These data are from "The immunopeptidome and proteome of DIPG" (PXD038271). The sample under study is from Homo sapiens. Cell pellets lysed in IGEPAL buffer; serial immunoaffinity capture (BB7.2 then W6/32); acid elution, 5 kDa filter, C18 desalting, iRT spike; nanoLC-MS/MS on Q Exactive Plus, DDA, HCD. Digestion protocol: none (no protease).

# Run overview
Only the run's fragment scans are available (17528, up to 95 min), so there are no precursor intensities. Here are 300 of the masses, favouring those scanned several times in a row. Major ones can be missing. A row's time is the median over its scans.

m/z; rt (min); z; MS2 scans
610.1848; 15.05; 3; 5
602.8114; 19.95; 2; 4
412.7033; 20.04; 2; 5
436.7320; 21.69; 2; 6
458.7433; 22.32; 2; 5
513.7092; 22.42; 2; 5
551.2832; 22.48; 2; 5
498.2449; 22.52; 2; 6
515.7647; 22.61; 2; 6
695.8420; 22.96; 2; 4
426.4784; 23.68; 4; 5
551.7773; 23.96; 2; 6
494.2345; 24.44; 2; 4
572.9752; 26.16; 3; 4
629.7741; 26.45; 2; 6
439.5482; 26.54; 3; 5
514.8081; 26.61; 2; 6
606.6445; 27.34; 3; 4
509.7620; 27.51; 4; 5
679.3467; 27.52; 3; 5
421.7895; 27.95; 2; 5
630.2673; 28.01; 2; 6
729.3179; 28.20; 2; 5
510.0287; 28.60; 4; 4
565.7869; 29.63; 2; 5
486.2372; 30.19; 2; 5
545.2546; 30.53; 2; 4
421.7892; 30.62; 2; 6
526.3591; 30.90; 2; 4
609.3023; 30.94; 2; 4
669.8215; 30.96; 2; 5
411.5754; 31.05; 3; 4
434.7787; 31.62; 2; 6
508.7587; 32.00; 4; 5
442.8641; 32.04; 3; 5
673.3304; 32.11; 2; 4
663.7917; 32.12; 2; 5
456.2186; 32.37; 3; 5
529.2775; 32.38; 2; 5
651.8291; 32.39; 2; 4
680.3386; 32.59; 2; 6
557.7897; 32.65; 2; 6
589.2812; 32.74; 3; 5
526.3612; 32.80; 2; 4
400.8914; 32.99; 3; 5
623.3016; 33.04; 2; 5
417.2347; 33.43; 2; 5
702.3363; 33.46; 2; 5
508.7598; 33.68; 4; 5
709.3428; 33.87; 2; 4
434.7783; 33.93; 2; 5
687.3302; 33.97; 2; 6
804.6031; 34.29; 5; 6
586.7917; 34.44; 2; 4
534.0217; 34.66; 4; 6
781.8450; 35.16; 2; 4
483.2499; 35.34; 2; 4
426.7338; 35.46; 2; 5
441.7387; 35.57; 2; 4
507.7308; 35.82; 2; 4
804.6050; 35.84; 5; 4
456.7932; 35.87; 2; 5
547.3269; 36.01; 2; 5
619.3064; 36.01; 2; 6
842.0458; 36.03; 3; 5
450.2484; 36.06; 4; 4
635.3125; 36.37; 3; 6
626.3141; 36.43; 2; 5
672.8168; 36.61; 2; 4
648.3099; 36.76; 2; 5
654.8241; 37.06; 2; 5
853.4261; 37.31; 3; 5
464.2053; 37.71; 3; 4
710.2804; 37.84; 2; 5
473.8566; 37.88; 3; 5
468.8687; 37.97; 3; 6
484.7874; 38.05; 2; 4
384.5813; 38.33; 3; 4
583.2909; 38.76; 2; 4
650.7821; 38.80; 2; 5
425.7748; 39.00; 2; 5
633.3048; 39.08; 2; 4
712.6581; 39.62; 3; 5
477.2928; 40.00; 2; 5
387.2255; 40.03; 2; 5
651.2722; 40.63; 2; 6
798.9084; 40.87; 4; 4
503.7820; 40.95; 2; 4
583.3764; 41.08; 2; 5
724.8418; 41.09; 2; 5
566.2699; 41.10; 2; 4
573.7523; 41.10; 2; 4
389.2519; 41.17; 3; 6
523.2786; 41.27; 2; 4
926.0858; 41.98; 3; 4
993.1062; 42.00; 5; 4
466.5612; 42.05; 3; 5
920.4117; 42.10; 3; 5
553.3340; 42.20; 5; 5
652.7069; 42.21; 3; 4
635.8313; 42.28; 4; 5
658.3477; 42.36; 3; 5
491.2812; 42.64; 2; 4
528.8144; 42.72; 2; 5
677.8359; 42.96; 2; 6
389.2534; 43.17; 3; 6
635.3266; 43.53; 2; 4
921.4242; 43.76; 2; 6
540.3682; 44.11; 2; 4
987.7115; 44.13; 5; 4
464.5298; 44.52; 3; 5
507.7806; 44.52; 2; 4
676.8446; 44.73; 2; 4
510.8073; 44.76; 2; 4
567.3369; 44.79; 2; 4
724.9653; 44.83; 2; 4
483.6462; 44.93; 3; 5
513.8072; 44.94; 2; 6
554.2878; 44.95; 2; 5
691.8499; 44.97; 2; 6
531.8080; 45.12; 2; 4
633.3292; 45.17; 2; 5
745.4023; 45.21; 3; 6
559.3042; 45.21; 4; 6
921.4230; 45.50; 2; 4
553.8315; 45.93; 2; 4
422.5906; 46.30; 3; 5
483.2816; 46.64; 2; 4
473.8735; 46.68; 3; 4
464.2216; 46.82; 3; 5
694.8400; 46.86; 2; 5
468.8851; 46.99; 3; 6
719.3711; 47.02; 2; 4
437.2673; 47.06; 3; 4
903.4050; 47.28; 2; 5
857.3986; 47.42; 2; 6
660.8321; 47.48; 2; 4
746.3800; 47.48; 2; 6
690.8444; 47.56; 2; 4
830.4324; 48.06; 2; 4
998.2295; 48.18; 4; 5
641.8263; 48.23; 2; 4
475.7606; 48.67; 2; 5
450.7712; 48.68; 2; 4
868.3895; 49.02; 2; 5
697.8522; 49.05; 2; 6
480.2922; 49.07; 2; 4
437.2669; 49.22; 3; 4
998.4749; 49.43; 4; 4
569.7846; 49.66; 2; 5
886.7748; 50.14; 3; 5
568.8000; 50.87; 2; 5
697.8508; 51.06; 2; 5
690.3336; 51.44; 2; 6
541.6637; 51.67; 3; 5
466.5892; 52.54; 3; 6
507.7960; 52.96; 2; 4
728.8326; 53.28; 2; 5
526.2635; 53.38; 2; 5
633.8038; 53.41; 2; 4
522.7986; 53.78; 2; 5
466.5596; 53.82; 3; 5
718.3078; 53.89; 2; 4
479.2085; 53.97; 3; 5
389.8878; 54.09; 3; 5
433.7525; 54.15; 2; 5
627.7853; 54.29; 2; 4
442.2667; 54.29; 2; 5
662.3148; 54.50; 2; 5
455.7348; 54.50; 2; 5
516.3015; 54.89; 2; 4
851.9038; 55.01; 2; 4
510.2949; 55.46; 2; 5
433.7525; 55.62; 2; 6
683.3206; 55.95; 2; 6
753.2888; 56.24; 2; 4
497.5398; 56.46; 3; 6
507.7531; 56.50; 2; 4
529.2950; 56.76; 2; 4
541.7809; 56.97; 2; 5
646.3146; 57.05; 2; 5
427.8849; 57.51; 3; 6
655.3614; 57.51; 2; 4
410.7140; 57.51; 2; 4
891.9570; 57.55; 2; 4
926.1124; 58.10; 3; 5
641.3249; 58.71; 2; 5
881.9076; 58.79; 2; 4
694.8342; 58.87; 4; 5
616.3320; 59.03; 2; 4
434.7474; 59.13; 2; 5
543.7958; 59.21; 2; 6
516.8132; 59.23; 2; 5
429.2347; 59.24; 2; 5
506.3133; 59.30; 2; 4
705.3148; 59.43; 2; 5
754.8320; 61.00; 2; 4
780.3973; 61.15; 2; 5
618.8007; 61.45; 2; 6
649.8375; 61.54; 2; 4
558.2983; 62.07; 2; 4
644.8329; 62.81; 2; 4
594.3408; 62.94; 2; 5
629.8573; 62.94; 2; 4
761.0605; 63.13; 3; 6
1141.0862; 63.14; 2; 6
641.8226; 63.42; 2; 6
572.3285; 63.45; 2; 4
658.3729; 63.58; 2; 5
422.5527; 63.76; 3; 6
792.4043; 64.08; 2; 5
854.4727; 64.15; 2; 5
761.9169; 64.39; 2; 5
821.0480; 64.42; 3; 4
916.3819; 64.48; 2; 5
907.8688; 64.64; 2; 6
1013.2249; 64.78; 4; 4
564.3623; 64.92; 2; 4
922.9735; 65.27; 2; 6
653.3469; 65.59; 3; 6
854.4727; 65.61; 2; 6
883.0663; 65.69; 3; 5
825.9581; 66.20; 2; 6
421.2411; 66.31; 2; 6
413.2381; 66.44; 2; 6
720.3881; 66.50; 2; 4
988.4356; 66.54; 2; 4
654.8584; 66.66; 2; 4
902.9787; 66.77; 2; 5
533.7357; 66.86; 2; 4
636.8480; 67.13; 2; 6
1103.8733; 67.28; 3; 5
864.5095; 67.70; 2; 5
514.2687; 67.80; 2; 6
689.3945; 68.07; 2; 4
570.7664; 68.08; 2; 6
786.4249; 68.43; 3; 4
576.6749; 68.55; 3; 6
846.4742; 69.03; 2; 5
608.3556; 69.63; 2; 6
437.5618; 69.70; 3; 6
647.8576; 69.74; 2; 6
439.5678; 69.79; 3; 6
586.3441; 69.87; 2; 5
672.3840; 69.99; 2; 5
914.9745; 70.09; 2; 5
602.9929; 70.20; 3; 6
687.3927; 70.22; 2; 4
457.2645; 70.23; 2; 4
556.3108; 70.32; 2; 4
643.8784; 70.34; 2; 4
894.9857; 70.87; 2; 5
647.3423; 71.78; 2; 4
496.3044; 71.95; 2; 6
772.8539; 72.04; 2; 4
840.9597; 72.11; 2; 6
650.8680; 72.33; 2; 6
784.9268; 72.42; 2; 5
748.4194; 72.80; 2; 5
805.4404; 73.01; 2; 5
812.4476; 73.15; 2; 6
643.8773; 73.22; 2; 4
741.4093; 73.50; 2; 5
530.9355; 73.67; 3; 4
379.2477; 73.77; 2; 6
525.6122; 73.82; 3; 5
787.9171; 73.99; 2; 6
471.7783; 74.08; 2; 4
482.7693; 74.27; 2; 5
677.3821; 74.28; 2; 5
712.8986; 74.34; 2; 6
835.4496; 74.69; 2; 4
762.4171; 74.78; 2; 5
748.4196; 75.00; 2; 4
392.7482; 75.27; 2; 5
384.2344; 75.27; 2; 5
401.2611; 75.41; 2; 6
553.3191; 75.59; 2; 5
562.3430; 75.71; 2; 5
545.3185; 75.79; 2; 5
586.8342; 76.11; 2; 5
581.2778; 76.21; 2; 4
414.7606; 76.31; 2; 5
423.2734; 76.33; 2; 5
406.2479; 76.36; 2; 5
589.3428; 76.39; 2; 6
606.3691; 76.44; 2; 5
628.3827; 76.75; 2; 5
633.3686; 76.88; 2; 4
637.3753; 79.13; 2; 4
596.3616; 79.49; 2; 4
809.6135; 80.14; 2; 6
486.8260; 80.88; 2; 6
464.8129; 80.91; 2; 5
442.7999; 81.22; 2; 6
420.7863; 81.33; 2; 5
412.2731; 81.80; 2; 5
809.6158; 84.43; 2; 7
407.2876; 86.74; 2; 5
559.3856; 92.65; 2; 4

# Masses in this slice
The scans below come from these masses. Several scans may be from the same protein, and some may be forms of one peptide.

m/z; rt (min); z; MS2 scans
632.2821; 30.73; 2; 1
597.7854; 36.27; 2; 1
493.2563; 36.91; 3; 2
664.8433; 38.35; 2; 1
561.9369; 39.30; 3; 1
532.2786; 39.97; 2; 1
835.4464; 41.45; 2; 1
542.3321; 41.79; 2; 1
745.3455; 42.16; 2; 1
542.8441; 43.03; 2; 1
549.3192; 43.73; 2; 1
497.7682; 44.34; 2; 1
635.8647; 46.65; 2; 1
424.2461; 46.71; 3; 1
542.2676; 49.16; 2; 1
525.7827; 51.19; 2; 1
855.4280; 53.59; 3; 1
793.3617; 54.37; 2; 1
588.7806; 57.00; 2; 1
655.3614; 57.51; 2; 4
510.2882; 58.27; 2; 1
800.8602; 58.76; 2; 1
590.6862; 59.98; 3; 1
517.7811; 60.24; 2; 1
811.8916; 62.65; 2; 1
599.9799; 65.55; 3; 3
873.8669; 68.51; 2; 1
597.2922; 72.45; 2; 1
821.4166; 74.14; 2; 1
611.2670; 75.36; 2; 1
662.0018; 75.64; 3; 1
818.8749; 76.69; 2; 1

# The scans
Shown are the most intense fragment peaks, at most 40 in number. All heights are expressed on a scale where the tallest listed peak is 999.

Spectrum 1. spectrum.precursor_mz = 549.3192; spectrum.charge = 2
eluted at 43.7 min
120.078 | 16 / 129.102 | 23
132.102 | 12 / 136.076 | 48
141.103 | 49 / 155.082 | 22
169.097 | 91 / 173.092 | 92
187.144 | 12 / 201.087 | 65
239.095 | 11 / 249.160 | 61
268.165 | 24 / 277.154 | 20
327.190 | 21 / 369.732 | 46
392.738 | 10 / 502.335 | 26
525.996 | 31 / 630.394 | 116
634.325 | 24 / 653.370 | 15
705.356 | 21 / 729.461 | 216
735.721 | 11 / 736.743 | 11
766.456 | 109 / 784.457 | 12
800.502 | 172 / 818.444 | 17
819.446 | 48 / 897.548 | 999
Identified fragments: 132.10 y1 | 502.34 y4 | 630.39 y5 | 729.46 y6 | 800.50 y7 | 897.55 y8 | 201.09 b2 | 173.09 a2 | 141.10 int PA-CO | 169.10 int PA | 268.17 int PAV | 653.37 int PAVQRT
Call: AEPAVQRTLL
Estimated probability: 99%
Not ruled out: none
From: CD99 antigen (CD99, P14209)

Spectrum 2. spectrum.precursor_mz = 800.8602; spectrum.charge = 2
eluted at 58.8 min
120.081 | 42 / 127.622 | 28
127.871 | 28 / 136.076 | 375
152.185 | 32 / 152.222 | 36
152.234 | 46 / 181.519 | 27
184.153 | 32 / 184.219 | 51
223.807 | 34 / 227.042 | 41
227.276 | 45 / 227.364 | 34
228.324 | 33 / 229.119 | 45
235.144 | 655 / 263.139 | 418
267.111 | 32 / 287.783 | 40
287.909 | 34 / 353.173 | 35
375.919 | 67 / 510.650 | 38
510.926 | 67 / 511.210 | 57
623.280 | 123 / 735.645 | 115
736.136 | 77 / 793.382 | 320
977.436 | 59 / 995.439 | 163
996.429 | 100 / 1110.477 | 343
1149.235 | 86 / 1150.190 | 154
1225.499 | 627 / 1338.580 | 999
Identified fragments: 623.28 y5 | 793.38 y7 | 995.44 y9 | 1110.48 y10 | 1225.50 y11 | 1338.58 y12 | 263.14 b2 | 977.44 y9-H2O | 235.14 a2 | 229.12 int LD | 120.08 immonium F | 136.08 immonium Y
Call: YVLDDSDGLGREFD
Estimated probability: 90%
Not ruled out: none
From: Galactocerebrosidase (GALC, P54803)

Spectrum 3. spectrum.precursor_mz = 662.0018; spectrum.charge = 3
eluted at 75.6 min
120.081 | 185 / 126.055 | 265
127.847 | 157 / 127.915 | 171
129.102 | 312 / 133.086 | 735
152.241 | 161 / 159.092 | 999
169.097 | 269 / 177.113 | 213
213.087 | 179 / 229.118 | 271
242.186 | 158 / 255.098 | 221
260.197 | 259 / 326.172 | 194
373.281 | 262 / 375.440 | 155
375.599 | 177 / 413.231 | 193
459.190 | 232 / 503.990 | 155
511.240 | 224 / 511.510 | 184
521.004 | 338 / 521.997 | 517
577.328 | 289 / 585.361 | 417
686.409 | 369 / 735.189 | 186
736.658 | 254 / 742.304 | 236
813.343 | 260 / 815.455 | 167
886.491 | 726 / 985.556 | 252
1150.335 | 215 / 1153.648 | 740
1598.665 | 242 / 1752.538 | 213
Identified fragments: 260.20 y2 | 373.28 y3 | 585.36 y5 | 686.41 y6 | 815.46 y7 | 886.49 y8 | 985.56 y9 | 1153.65 y11 | 577.33 y11++ | 459.19 b3 | 242.19 y2-H2O | 255.10 b2-H2O | 742.30 b6-H2O | 813.34 b7-H2O | 169.10 int AP | 213.09 int PD | 229.12 int DI | 326.17 int PDI | 159.09 immonium W
Call: [+42.0106]-TEWETAAPAVAETPDIKL
Estimated probability: 99%
Not ruled out: none
From: Small ribosomal subunit protein uS7 (RPS5, P46782)

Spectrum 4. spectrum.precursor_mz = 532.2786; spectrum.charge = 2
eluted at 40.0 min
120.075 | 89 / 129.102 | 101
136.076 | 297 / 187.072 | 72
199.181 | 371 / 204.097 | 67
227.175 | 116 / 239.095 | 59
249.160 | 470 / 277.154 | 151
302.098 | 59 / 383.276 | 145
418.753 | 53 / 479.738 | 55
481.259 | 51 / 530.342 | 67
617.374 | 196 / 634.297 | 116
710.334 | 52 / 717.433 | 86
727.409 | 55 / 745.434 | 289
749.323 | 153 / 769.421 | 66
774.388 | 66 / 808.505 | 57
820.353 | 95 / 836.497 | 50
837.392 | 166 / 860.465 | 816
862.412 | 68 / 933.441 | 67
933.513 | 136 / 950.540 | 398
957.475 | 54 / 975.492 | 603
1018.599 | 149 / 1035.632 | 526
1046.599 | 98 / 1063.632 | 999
Identified fragments: 204.10 y2 | 837.39 y7 | 227.18 b2 | 383.28 b3 | 530.34 b4 | 617.37 b5 | 745.43 b6 | 860.47 b7 | 187.07 y2-NH3 | 302.10 y3-NH3 | 820.35 y7-NH3 | 933.44 y8-NH3 | 957.48 b8-NH3 | 199.18 a2
Call: LLRFSQDNA
Estimated probability: 98%
Not ruled out: none
From: Cytosol aminopeptidase (LAP3, P28838)

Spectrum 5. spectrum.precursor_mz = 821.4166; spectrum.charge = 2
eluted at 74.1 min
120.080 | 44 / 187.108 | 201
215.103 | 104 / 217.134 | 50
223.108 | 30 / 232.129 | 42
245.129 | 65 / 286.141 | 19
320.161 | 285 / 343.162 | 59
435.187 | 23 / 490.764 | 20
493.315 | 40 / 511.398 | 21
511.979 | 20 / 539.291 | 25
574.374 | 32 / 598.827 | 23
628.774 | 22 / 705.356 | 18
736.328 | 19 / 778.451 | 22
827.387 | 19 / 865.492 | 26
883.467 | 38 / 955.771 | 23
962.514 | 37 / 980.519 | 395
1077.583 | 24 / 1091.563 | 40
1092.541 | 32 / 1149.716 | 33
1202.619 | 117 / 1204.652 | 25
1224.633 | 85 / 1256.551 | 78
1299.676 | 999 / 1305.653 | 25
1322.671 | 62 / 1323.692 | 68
Identified fragments: 223.11 y2 | 320.16 y3 | 435.19 y4 | 1202.62 y11 | 1299.68 y12 | 215.10 b2 | 343.16 b3 | 1322.67 b12 | 1305.65 b12-NH3 | 187.11 a2 | 217.13 int PF-CO | 245.13 int PF | 493.32 int PPGLK | 120.08 immonium F
Call: DVQPPGLKVWSDPFG
Estimated probability: 90%
Not ruled out: none
From: Small integral membrane protein 20 (SMIM20, Q8N5G0)

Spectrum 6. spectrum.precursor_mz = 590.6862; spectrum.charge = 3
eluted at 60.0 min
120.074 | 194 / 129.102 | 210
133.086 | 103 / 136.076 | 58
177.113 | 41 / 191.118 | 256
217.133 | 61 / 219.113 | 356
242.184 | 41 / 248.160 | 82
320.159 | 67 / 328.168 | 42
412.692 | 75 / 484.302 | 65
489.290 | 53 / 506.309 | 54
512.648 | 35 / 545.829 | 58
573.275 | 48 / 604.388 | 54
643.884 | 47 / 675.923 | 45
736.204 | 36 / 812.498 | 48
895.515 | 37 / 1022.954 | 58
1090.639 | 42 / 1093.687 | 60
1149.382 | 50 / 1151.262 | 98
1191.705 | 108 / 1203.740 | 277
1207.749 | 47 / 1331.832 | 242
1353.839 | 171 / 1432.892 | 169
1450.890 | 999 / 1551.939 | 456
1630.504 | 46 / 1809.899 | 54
Identified fragments: none made
Call: unknown

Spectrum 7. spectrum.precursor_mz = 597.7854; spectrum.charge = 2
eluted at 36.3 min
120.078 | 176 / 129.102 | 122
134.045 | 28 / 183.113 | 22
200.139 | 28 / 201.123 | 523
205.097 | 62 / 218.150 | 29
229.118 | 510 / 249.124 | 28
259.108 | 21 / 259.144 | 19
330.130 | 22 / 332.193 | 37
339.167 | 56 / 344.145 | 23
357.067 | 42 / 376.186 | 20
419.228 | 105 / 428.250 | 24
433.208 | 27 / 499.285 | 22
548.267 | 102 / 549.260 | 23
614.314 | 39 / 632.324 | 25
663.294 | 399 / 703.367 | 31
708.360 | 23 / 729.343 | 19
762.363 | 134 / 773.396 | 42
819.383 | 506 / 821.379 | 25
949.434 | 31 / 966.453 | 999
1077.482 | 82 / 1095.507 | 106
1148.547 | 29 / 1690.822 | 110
Identified fragments: 966.45 y8 | 1095.51 y9 | 229.12 b2 | 376.19 b3 | 548.27 b5 | 663.29 b6 | 819.38 b7 | 949.43 y8-NH3 | 1077.48 y9-H2O | 201.12 a2
Call: VEFATDRVEE
Estimated probability: 95%
Not ruled out: none
From: 1-phosphatidylinositol 4,5-bisphosphate phosphodiesterase gamma-2 (PLCG2, P16885)

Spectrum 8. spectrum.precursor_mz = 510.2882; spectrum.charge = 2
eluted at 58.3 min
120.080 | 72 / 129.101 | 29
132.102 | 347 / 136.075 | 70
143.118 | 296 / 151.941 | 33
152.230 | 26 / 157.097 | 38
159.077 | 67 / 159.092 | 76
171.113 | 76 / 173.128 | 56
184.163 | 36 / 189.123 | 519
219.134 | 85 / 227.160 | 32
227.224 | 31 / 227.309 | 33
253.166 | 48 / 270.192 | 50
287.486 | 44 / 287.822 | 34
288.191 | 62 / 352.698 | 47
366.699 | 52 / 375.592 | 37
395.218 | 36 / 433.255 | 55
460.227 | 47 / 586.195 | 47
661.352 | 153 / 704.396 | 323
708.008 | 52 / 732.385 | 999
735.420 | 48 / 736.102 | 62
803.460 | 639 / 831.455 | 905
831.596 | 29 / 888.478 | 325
Identified fragments: 132.10 y1 | 189.12 y2 | 288.19 y3 | 270.19 b2 | 433.26 b3 | 661.35 b5 | 732.39 b6 | 366.70 b6++ | 831.46 b7 | 888.48 b8 | 171.11 y2-H2O | 253.17 b2-NH3 | 704.40 a6 | 803.46 a7 | 129.10 int VG-CO | 157.10 int VG | 136.08 immonium Y
Call: LRYPMAVGL
Estimated probability: 95%
Not ruled out: none
From: Large ribosomal subunit protein eL36 (RPL36, Q9Y3U8)

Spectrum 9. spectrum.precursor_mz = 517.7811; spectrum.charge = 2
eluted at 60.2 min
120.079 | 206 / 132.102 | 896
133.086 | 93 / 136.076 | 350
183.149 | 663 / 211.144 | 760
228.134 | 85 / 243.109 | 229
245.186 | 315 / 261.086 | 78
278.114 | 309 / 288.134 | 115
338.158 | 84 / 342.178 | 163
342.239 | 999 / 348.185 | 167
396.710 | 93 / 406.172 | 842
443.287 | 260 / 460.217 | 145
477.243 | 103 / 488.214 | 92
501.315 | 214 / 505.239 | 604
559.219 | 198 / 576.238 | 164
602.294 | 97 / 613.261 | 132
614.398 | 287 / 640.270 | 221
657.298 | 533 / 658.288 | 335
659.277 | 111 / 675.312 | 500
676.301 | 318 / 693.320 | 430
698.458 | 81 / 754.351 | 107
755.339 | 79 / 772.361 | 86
Identified fragments: 132.10 y1 | 245.19 y2 | 342.24 y3 | 443.29 y4 | 278.11 b2 | 406.17 b3 | 505.24 b4 | 693.32 b6 | 261.09 b2-NH3 | 488.21 b4-NH3 | 675.31 b6-H2O | 772.36 b7-H2O | 477.24 a4 | 183.15 int PL-CO | 211.14 int PL | 228.13 int QV | 243.11 int NQ | 342.18 int NQV | 136.08 immonium Y
Call: YNQVSTPLL
Estimated probability: 99%
Not ruled out: none
From: Inter-alpha-trypsin inhibitor heavy chain H2 (ITIH2, P19823)

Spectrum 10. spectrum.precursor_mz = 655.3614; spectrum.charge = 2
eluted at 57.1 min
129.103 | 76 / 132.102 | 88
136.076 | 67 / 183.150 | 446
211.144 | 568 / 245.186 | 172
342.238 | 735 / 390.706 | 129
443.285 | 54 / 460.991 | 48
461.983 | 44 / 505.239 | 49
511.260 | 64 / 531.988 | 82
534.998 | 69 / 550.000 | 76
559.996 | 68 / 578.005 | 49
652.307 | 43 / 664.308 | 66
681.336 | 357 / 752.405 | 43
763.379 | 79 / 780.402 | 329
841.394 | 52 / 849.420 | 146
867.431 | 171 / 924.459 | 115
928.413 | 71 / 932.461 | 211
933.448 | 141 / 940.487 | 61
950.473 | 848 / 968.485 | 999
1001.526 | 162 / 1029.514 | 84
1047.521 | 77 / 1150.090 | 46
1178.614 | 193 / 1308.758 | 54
Compared with scan 9, this peptide measures about 275.16 Da heavier. Shared peaks include scan 9's y1, y2, y3 and y4. Moved by the same mass: that scan's b3 to 681.34 (b5 here), b4 to 780.40 (b6 here), b6 to 968.49 (b8 here).
Identified fragments: 132.10 y1 | 245.19 y2 | 342.24 y3 | 443.29 y4 | 681.34 b5 | 780.40 b6 | 390.71 b6++ | 867.43 b7 | 968.49 b8 | 1178.61 b10 | 664.31 b5-NH3 | 763.38 b6-NH3 | 849.42 b7-H2O | 950.47 b8-H2O | 1047.52 b9-H2O | 752.41 a6 | 940.49 a8 | 183.15 int PL-CO | 211.14 int PL | 505.24 int YNQV | 136.08 immonium Y
Call: KFYNQVSTPLL
Estimated probability: 99%
Not ruled out: none
From: Inter-alpha-trypsin inhibitor heavy chain H2 (ITIH2, P19823)

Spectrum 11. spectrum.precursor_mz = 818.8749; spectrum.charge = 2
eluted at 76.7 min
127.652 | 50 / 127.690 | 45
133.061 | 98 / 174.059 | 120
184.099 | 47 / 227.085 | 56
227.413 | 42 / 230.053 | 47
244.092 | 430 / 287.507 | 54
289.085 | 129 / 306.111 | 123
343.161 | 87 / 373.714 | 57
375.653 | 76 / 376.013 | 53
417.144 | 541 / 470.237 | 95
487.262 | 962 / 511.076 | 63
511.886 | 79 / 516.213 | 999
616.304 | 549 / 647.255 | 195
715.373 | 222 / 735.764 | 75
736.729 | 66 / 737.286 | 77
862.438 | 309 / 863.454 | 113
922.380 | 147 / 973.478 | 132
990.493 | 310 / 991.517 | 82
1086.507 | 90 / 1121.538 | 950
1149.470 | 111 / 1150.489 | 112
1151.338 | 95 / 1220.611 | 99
Identified fragments: 487.26 y4 | 616.30 y5 | 715.37 y6 | 862.44 y7 | 990.49 y8 | 1121.54 y9 | 1220.61 y10 | 174.06 b1 | 289.09 b2 | 417.14 b3 | 516.21 b4 | 647.26 b5 | 922.38 b7 | 1150.49 b9 | 470.24 y4-NH3 | 973.48 y8-NH3 | 244.09 int DQ | 343.16 int DQV
Call: [+42.0106]-MDQVMQFVEPSRQ
Estimated probability: 99%
Not ruled out: none
From: Protein transport protein Sec61 subunit gamma (SEC61G, P60059)

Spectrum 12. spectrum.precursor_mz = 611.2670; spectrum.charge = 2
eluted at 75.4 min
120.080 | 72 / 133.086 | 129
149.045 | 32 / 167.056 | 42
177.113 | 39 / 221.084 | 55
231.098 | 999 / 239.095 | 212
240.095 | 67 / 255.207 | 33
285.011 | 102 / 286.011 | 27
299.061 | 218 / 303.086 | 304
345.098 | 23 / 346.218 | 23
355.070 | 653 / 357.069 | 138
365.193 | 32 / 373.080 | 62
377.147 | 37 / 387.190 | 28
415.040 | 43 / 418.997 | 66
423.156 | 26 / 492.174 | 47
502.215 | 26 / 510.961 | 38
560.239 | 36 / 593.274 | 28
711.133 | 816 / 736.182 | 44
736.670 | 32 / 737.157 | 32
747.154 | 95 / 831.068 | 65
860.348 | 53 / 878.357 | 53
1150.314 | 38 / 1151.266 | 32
Identified fragments: 231.10 y2 | 377.15 b4 | 492.17 b5 | 878.36 b9 | 860.35 b9-H2O | 387.19 int LSDA | 120.08 immonium F
Call: DGGFDLSDALPD
Estimated probability: 85%
Not ruled out: none
From: CD99 antigen (CD99, P14209)

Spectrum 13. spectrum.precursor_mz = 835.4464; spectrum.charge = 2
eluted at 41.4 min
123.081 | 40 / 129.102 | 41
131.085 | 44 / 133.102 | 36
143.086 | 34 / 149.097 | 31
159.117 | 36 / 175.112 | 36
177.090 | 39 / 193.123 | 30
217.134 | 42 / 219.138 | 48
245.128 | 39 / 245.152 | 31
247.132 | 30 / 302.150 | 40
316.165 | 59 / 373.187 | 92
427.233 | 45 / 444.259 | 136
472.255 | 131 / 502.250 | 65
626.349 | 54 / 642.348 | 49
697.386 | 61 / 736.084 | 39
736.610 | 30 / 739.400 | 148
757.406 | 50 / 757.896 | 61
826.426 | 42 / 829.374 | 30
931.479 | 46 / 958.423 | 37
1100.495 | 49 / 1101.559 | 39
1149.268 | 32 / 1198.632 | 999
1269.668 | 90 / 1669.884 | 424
Identified fragments: 502.25 y4 | 931.48 y8 | 1101.56 y10 | 1198.63 y11 | 1269.67 y12 | 757.41 y14++ | 472.26 b5 | 739.40 b8 | 129.10 a2 | 444.26 a5 | 826.43 p-H2O++ | 1669.88 p | 217.13 int PF-CO | 245.13 int PF | 302.15 int GPF | 316.17 int PFA | 373.19 int GPFA | 626.35 int PGITEK
Call: VGPFAPGITEKAPEEK
Estimated probability: 90%
Not ruled out: none
From: Perilipin-3 (PLIN3, O60664)

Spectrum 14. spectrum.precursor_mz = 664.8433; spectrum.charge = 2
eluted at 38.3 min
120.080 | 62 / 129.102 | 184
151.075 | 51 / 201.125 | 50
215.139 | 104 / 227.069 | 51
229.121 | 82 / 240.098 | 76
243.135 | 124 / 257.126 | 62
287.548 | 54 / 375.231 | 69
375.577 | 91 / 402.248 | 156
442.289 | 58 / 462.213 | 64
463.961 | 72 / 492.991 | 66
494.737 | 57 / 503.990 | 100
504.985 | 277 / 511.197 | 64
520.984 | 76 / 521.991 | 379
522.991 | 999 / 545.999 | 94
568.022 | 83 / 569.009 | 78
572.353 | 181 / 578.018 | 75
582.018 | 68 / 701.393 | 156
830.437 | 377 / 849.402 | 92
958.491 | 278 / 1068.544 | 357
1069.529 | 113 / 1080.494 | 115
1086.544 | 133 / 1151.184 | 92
Identified fragments: 402.25 y3 | 572.35 y5 | 701.39 y6 | 830.44 y7 | 958.49 y8 | 1086.54 y9 | 243.14 b2 | 1068.54 y9-H2O | 1069.53 y9-NH3 | 215.14 a2
Call: LEQQEEGINRL
Estimated probability: 99%
Not ruled out: none
From: PRA1 family protein 3 (ARL6IP5, O75915)

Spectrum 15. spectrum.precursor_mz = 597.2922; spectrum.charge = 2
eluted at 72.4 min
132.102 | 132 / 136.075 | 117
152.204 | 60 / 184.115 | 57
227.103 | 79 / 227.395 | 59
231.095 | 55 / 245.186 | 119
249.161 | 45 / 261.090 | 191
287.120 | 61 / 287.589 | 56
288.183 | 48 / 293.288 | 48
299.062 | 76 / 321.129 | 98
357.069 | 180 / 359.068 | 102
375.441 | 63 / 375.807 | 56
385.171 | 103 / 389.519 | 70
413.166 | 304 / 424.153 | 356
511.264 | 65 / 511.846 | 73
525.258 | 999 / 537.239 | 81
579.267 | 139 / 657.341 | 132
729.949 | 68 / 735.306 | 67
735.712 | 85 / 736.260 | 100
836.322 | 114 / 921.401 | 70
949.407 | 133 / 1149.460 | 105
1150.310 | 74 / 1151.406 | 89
Identified fragments: 132.10 y1 | 245.19 y2 | 657.34 y6 | 261.09 b2 | 424.15 b3 | 537.24 b4 | 949.41 b8 | 921.40 a8 | 413.17 int PEGE | 136.08 immonium Y
Call: MEYIPEGEIL
Estimated probability: 99%
Not ruled out: none
From: Serine-threonine kinase receptor-associated protein (STRAP, Q9Y3F4)

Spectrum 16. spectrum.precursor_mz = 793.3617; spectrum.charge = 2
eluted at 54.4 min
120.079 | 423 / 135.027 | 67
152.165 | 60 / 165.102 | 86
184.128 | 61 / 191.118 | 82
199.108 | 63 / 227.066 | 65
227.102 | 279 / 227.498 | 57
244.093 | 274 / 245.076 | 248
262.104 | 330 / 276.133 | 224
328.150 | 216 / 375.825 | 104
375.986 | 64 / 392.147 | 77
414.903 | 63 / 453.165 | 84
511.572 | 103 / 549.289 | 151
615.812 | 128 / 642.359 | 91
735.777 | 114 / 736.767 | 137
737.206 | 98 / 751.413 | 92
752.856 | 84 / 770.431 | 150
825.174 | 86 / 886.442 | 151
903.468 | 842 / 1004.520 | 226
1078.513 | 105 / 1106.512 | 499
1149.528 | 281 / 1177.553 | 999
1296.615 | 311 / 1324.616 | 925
Identified fragments: 262.10 y2 | 903.47 y8 | 1004.52 y9 | 615.81 y11++ | 227.07 b2 | 453.17 b4 | 1106.51 b10 | 1177.55 b11 | 1324.62 b12 | 244.09 y2-H2O | 245.08 y2-NH3 | 392.15 y3-NH3 | 886.44 y8-NH3 | 1078.51 a10 | 1296.62 a12 | 199.11 int TP | 227.10 int EP | 276.13 int FQ | 328.15 int PET | 120.08 immonium F
Call: [-17.0265]-QDEPETPRAVAFQD
Estimated probability: 99%
Not ruled out: none
From: Collagen alpha-1(VI) chain (COL6A1, P12109)

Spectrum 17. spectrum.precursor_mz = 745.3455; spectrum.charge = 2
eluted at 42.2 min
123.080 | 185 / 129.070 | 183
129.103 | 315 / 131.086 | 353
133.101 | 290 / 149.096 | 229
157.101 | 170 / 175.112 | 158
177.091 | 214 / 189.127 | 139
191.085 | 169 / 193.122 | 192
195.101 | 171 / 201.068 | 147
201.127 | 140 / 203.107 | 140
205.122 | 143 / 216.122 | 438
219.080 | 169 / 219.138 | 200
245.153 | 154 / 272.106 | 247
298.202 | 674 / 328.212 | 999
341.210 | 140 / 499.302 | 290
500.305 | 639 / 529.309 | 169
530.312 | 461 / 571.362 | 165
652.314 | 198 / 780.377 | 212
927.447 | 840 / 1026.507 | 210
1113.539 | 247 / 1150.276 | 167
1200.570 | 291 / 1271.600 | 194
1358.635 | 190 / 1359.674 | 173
Identified fragments: 652.31 y6 | 780.38 y7 | 927.45 y8 | 1026.51 y9 | 1113.54 y10 | 1200.57 y11 | 1271.60 y12 | 1358.64 y13 | 219.08 b2 | 201.07 b2-H2O | 272.11 b3-H2O | 191.09 a2
Call: MSASSVFQTTDTKS
Estimated probability: 99%
Not ruled out: none
From: Short coiled-coil protein (SCOC, Q9UIL1)

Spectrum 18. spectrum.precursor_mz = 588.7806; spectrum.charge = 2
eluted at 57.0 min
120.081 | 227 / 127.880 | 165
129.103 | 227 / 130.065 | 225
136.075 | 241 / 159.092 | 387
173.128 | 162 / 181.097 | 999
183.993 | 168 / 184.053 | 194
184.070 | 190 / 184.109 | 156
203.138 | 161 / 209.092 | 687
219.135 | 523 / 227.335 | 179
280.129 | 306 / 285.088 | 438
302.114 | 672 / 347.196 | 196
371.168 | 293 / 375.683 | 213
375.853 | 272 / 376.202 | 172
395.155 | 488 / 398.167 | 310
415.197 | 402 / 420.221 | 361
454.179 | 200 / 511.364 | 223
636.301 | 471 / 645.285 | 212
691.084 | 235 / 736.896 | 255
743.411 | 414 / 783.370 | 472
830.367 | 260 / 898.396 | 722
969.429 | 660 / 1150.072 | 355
Identified fragments: 219.14 y2 | 347.20 y3 | 302.11 b2 | 415.20 b3 | 645.29 b5 | 830.37 b7 | 159.09 immonium W
Call: WDIETGQQTV
Estimated probability: 99%
Not ruled out: none
From: Guanine nucleotide-binding protein G(I)/G(S)/G(T) subunit beta-2 (GNB2, P62879)

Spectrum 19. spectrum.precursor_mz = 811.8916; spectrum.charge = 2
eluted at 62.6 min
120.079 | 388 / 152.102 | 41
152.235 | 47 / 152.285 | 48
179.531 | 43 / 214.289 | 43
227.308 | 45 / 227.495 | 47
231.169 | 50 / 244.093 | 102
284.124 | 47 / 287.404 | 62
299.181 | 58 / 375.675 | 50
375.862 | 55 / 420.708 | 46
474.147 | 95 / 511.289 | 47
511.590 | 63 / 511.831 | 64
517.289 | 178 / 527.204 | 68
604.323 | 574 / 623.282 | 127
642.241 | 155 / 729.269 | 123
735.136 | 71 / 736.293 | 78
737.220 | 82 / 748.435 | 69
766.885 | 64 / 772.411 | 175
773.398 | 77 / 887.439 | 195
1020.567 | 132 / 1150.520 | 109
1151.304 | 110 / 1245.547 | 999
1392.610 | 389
Identified fragments: 231.17 y2 | 299.18 b3 | 517.29 b5 | 604.32 b6 | 772.41 b8 | 887.44 b9 | 1245.55 b12 | 623.28 b12++ | 1392.61 b13 | 244.09 int DQ | 284.12 int PAD | 474.15 int DQDD | 642.24 int PADQDD | 120.08 immonium F
Call: RAAAFSPADQDDFVI
Estimated probability: 99%
Not ruled out: none
From: SH3 domain-binding protein 4 (SH3BP4, Q9P0V3)

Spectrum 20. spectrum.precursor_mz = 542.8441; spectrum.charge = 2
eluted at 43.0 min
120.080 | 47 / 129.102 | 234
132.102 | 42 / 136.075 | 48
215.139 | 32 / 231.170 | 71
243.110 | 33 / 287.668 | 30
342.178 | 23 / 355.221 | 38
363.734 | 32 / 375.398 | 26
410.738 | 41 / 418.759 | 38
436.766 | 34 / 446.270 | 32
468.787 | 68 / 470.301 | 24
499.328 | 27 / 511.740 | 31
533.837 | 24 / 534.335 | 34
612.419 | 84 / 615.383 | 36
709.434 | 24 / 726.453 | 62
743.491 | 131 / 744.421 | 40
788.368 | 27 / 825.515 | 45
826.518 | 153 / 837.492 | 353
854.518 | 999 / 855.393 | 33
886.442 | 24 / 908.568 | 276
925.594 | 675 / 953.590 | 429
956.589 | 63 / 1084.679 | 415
Identified fragments: 132.10 y1 | 231.17 y2 | 956.59 y8 | 499.33 b4 | 612.42 b5 | 726.45 b6 | 363.73 b6++ | 854.52 b7 | 953.59 b8 | 709.43 b6-NH3 | 355.22 b6-NH3++ | 837.49 b7-NH3 | 418.76 b7-H2O++ | 468.79 b8-NH3++ | 925.59 a8 | 533.84 p-H2O++ | 534.34 p-NH3++ | 1084.68 p | 243.11 int NQ | 342.18 int NQV
Call: KTRLINQVL
Estimated probability: 99%
Not ruled out: none
From: Short coiled-coil protein (SCOC, Q9UIL1)

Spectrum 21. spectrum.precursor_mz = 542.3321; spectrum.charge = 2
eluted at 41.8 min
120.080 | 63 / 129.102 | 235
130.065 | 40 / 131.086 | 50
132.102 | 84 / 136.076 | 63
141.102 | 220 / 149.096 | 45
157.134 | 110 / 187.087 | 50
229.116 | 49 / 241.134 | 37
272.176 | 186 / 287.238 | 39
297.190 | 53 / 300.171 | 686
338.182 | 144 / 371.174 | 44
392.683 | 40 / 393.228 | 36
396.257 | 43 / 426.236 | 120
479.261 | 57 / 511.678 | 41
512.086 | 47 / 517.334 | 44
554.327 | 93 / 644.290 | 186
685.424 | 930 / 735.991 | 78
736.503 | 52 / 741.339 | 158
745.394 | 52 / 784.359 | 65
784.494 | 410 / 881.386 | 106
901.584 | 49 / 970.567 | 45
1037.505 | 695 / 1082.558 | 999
Identified fragments: 132.10 y1 | 517.33 y4 | 685.42 y6 | 784.49 y7 | 970.57 y8 | 300.17 b2 | 272.18 a2 | 297.19 int PAK | 396.26 int VPAK | 426.24 int PAKE | 554.33 int PAKEK
Call: IWVPAKEKL
Estimated probability: 99%
Not ruled out: none
From: Disks large homolog 1 (DLG1, Q12959)

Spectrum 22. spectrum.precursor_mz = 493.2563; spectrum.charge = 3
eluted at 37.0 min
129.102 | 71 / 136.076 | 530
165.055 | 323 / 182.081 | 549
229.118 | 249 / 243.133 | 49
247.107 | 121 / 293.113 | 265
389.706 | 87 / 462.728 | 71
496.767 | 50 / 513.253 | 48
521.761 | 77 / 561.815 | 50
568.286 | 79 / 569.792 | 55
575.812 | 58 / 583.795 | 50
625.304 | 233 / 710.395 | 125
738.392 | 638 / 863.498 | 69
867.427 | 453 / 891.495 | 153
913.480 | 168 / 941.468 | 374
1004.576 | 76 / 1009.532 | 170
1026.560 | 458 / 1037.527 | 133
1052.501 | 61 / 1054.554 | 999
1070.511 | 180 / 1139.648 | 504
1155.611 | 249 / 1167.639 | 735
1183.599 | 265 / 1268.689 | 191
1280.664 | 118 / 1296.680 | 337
Identified fragments: 182.08 y1 | 389.71 b6++ | 941.47 b7 | 1054.55 b8 | 1167.64 b9 | 1296.68 b10 | 293.11 y2-H2O | 462.73 b7-NH3++ | 1037.53 b8-NH3 | 575.81 b9-NH3++ | 913.48 a7 | 1026.56 a8 | 1139.65 a9 | 1268.69 a10 | 243.13 int LE | 136.08 immonium Y
Call: RQNKNHYLLEY
Estimated probability: 99%
Not ruled out: none
From: SH3 domain-binding protein 4 (SH3BP4, Q9P0V3)

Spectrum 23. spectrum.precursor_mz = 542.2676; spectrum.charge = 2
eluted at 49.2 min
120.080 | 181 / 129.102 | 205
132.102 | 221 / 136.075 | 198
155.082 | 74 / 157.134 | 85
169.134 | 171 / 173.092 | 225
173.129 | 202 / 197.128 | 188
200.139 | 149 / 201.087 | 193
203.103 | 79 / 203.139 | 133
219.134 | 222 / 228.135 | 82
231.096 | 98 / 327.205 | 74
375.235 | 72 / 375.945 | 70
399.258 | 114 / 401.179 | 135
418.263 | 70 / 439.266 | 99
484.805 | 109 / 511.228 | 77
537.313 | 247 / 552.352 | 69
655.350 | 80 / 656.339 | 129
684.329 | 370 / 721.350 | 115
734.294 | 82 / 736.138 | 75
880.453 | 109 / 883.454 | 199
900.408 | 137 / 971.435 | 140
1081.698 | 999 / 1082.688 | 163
Identified fragments: 132.10 y1 | 439.27 y4 | 552.35 y5 | 883.45 y8 | 201.09 b2 | 173.09 a2
Call: AESEDLAVHL
Estimated probability: 90%
Not ruled out: none
From: Ras-specific guanine nucleotide-releasing factor RalGPS2 (RALGPS2, Q86X27)

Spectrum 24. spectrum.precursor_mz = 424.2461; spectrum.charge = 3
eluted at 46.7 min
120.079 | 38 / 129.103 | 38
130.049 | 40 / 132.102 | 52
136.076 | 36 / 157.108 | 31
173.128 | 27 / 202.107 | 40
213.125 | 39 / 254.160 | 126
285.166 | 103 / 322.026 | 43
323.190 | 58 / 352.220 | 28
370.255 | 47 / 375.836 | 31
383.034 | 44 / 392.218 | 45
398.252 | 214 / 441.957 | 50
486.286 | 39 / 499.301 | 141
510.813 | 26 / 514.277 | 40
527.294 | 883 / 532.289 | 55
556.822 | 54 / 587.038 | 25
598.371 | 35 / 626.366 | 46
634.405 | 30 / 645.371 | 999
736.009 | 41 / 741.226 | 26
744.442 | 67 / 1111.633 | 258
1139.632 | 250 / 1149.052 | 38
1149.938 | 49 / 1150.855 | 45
Identified fragments: 132.10 y1 | 392.22 y3 | 645.37 y5 | 323.19 y5++ | 744.44 y6 | 285.17 b2 | 398.25 b3 | 527.29 b4 | 626.37 b5 | 1139.63 b9 | 370.26 a3 | 499.30 a4 | 598.37 a5 | 1111.63 a9 | 254.16 int PR | 514.28 int PRPY | 136.08 immonium Y
Call: RQLEVPRPYI
Estimated probability: 99%
Not ruled out: none
From: Receptor-type tyrosine-protein phosphatase S (PTPRS, Q13332)

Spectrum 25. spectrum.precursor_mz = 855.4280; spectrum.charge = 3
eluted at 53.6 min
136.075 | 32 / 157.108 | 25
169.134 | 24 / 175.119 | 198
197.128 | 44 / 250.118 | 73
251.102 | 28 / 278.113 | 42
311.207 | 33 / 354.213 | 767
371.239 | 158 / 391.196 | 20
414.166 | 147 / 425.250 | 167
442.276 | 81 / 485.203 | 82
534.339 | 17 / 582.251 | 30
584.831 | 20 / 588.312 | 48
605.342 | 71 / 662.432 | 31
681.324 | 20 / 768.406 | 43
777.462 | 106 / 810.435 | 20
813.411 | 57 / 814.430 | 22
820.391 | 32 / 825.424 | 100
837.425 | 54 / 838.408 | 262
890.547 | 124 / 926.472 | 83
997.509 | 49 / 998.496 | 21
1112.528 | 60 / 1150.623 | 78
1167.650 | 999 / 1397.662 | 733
Identified fragments: 175.12 y1 | 1167.65 y9 | 1397.66 b11 | 820.39 b13++ | 157.11 y1-H2O | 1150.62 y9-NH3 | 825.42 y13-NH3++ | 136.08 immonium Y
Call: [-17.0265]-QQEMELRRLDDEIGRKVYM[+15.9949]R
Estimated probability: 50%
Not ruled out: [-17.0265]-QQEM[+15.9949]ELRRLDDEIGRKVYMR (prob. 10%)
Localization is not certain.
From: TBC1 domain family member 31 (TBC1D31, Q96DN5), if the peptide is right

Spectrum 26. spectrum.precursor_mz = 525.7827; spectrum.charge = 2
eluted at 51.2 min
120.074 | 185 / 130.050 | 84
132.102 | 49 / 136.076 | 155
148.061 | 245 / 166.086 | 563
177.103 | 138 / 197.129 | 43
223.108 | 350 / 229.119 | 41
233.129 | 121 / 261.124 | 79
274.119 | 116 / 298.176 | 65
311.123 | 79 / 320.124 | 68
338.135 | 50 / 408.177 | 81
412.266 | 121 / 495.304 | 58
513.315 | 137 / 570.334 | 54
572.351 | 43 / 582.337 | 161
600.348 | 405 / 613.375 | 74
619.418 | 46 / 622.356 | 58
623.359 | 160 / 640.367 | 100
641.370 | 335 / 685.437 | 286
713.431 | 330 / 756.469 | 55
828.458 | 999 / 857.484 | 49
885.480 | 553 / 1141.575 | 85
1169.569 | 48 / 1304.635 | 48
Identified fragments: 166.09 y1 | 223.11 y2 | 338.14 y3 | 412.27 b4 | 513.32 b5 | 600.35 b6 | 713.43 b7 | 828.46 b8 | 885.48 b9 | 320.12 y3-H2O | 495.30 b5-H2O | 582.34 b6-H2O | 572.35 a6 | 685.44 a7 | 857.48 a9 | 229.12 int LD
Call: ARIATSLDGF
Estimated probability: 99%
Not ruled out: none
From: Perilipin-3 (PLIN3, O60664)

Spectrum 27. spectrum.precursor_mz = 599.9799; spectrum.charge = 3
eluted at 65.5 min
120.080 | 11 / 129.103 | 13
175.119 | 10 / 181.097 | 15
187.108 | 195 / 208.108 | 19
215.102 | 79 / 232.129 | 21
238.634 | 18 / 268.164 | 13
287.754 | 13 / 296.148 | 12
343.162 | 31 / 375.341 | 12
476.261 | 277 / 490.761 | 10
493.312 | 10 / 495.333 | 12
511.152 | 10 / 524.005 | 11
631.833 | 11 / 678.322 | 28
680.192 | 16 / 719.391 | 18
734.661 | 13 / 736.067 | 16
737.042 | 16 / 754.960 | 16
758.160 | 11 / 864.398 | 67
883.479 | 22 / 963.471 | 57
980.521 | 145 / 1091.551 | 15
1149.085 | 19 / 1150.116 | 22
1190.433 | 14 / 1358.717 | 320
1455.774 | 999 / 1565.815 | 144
Against scan 5, this peptide measures about 156.10 Da heavier. The peaks in common include scan 5's b2 and b3. Moved by the same mass: scan 5's y3 to 476.26 (y4 here), y11 to 1358.72 (y12 here), y12 to 1455.77 (y13 here).
Identified fragments: 175.12 y1 | 476.26 y4 | 238.63 y4++ | 296.15 y5++ | 678.32 y6 | 864.40 y7 | 963.47 y8 | 1091.55 y9 | 1358.72 y12 | 1455.77 y13 | 215.10 b2 | 343.16 b3 | 719.39 y13-H2O++ | 1565.82 y14-H2O | 187.11 a2 | 268.16 int PGL | 493.31 int PPGLK | 120.08 immonium F
Call: DVQPPGLKVWSDPFGR
Estimated probability: 99%
Not ruled out: none
From: Small integral membrane protein 20 (SMIM20, Q8N5G0)

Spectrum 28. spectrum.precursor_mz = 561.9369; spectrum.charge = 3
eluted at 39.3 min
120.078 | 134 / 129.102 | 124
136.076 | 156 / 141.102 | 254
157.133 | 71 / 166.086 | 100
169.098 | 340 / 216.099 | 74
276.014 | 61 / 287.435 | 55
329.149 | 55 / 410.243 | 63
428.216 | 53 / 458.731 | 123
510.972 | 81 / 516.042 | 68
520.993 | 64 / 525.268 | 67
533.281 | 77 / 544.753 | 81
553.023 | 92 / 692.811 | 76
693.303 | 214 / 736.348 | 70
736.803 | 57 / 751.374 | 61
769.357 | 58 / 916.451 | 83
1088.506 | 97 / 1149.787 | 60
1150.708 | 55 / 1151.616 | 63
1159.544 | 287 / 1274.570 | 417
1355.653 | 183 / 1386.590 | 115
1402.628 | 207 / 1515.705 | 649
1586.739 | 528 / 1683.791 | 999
Identified fragments: 166.09 y1 | 329.15 y2 | 916.45 y7 | 458.73 y7++ | 1088.51 y9 | 544.75 y9++ | 1159.54 y10 | 1274.57 y11 | 1402.63 y12 | 1515.71 y13 | 1586.74 y14 | 169.10 b2 | 410.24 b4 | 525.27 b5 | 1355.65 b13 | 692.81 y12-H2O++ | 693.30 y12-NH3++ | 141.10 a2 | 1683.79 p | 428.22 int ALQD | 120.08 immonium F | 136.08 immonium Y
Call: PALQDAGDSSRKEYF
Estimated probability: 99%
Not ruled out: none
From: Glycophorin-C (GYPC, P04921)

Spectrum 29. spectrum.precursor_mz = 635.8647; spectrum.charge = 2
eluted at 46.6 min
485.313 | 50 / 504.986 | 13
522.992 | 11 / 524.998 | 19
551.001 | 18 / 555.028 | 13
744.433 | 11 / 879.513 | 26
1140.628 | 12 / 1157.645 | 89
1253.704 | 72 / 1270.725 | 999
Identified fragments: 744.43 y6 | 879.51 b7 | 1270.73 p
Call: RQLEVPRPYI
Estimated probability: 60%
Not ruled out: none
From: Receptor-type tyrosine-protein phosphatase S (PTPRS, Q13332), if the peptide is right

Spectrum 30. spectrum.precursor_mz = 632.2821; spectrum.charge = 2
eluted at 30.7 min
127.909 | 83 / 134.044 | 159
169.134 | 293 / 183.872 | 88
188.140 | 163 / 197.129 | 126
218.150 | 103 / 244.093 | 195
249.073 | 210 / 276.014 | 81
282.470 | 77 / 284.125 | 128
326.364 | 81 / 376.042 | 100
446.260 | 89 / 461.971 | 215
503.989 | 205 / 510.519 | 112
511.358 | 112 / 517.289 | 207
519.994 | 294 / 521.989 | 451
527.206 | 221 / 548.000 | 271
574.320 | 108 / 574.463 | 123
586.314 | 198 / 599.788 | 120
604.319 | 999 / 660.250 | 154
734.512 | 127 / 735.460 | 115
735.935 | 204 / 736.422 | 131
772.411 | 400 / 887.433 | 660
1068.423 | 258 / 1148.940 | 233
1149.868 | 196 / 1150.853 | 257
Compared with scan 19, this peptide measures about 359.22 Da lighter. The peaks in common include that scan's b5, b6, b8 and b9.
Identified fragments: 134.04 y1 | 249.07 y2 | 660.25 y6 | 517.29 b5 | 604.32 b6 | 772.41 b8 | 887.43 b9 | 586.31 b6-H2O | 284.13 int PAD
Call: RAAAFSPADQDD
Estimated probability: 99%
Not ruled out: none
From: SH3 domain-binding protein 4 (SH3BP4, Q9P0V3)

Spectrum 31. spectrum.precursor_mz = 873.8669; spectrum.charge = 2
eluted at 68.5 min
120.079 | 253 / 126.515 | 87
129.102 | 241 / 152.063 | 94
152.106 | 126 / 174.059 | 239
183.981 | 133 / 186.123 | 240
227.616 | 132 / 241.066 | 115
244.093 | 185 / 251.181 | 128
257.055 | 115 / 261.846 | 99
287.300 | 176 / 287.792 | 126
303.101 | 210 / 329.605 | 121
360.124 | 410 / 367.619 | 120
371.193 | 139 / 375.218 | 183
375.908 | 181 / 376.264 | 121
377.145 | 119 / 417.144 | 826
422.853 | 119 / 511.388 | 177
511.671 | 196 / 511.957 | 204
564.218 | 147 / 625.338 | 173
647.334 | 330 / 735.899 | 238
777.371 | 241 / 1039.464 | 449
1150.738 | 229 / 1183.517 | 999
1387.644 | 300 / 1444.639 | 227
Identified fragments: 375.22 y3 | 777.37 y9 | 1039.46 y11 | 1183.52 y13 | 1444.64 y16 | 174.06 b1 | 303.10 b2 | 360.12 b3 | 417.14 b4 | 564.22 b5 | 186.12 int GK | 244.09 int EGG | 377.15 int DFGG | 120.08 immonium F
Call: [+42.0106]-MEGGFGSDFGGSGSGKLD
Estimated probability: 90%
Not ruled out: none
From: Mitochondrial import inner membrane translocase subunit Tim13 (TIMM13, Q9Y5L4)

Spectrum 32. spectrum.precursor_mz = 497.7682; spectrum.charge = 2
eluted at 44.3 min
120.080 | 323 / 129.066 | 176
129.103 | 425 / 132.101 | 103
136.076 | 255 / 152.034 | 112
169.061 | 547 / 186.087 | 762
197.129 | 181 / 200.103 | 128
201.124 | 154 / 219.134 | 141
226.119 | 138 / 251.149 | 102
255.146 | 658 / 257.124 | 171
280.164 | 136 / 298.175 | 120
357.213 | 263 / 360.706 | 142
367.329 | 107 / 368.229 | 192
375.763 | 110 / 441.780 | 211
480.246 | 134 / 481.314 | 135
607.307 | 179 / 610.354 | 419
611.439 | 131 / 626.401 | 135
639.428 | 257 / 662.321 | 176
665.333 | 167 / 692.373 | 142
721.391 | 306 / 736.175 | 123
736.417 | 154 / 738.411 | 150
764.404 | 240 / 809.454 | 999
Identified fragments: 255.15 y2 | 368.23 y3 | 481.31 y4 | 610.35 y5 | 738.41 y6 | 809.45 y7 | 186.09 b2 | 257.12 b3 | 721.39 y6-NH3 | 360.71 y6-H2O++ | 169.06 b2-NH3 | 200.10 int QA | 251.15 int LH
Call: GQAQEILHV
Estimated probability: 99%
Not ruled out: none
From: Serine/threonine-protein kinase WNK3 (WNK3, Q9BYP7)

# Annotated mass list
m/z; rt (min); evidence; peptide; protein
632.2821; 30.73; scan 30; RAAAFSPADQDD; SH3BP4
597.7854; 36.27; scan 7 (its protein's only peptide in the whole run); VEFATDRVEE; PLCG2 (rests on one peptide)
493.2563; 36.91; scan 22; RQNKNHYLLEY; SH3BP4
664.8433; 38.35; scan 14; LEQQEEGINRL; ARL6IP5
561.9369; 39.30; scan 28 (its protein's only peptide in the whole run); PALQDAGDSSRKEYF; GYPC (rests on one peptide)
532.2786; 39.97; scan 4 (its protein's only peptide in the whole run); LLRFSQDNA; LAP3 (rests on one peptide)
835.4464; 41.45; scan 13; VGPFAPGITEKAPEEK; PLIN3
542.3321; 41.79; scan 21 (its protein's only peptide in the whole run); IWVPAKEKL; DLG1 (rests on one peptide)
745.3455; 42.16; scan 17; MSASSVFQTTDTKS; SCOC
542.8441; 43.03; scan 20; KTRLINQVL; SCOC
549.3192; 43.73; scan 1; AEPAVQRTLL; CD99
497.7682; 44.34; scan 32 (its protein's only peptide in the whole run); GQAQEILHV; WNK3 (rests on one peptide)
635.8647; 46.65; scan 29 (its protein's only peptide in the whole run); RQLEVPRPYI (uncertain); PTPRS, if the peptide is right (rests on one peptide)
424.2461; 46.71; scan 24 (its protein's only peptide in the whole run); RQLEVPRPYI; PTPRS (rests on one peptide)
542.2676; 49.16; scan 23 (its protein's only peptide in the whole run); AESEDLAVHL; RALGPS2 (rests on one peptide)
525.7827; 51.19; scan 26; ARIATSLDGF; PLIN3
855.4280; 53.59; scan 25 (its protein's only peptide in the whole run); [-17.0265]-QQEMELRRLDDEIGRKVYM[+15.9949]R (only a guess); TBC1D31, if the peptide is right (rests on one peptide)
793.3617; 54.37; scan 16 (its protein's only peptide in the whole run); [-17.0265]-QDEPETPRAVAFQD; COL6A1 (rests on one peptide)
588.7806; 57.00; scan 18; WDIETGQQTV; GNB2
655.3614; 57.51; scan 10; KFYNQVSTPLL; ITIH2
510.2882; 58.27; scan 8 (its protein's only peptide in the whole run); LRYPMAVGL; RPL36 (rests on one peptide)
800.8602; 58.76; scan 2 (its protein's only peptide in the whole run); YVLDDSDGLGREFD; GALC (rests on one peptide)
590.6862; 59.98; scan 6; unassigned; -
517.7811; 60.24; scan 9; YNQVSTPLL; ITIH2
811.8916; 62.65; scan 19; RAAAFSPADQDDFVI; SH3BP4
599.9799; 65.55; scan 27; DVQPPGLKVWSDPFGR; SMIM20
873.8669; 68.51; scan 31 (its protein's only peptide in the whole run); [+42.0106]-MEGGFGSDFGGSGSGKLD; TIMM13 (rests on one peptide)
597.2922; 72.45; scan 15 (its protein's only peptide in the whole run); MEYIPEGEIL; STRAP (rests on one peptide)
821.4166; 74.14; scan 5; DVQPPGLKVWSDPFG; SMIM20
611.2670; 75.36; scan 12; DGGFDLSDALPD; CD99
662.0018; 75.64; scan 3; [+42.0106]-TEWETAAPAVAETPDIKL; RPS5
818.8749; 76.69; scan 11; [+42.0106]-MDQVMQFVEPSRQ; SEC61G

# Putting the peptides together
- Scans 1 and 12: 2 peptides of CD99 antigen (CD99, P14209). These scans cover residues 23-34 and 174-183 of its 185 residues.
- Scans 5 and 27: 2 peptides of Small integral membrane protein 20 (SMIM20, Q8N5G0). These scans cover residues 51-66 of its 67 residues.
- Scans 9 and 10: 2 peptides of Inter-alpha-trypsin inhibitor heavy chain H2 (ITIH2, P19823). These scans cover residues 488-498 of its 946 residues.
- Scans 13 and 26: 2 peptides of Perilipin-3 (PLIN3, O60664). These scans cover residues 212-221 and 418-433 of its 434 residues.
- Scans 17 and 20: 2 peptides of Short coiled-coil protein (SCOC, Q9UIL1). These scans cover residues 97-105 and 143-156 of its 159 residues.
- Scans 19, 22 and 30: 3 peptides of SH3 domain-binding protein 4 (SH3BP4, Q9P0V3). These scans cover residues 667-677 and 949-963 of its 963 residues.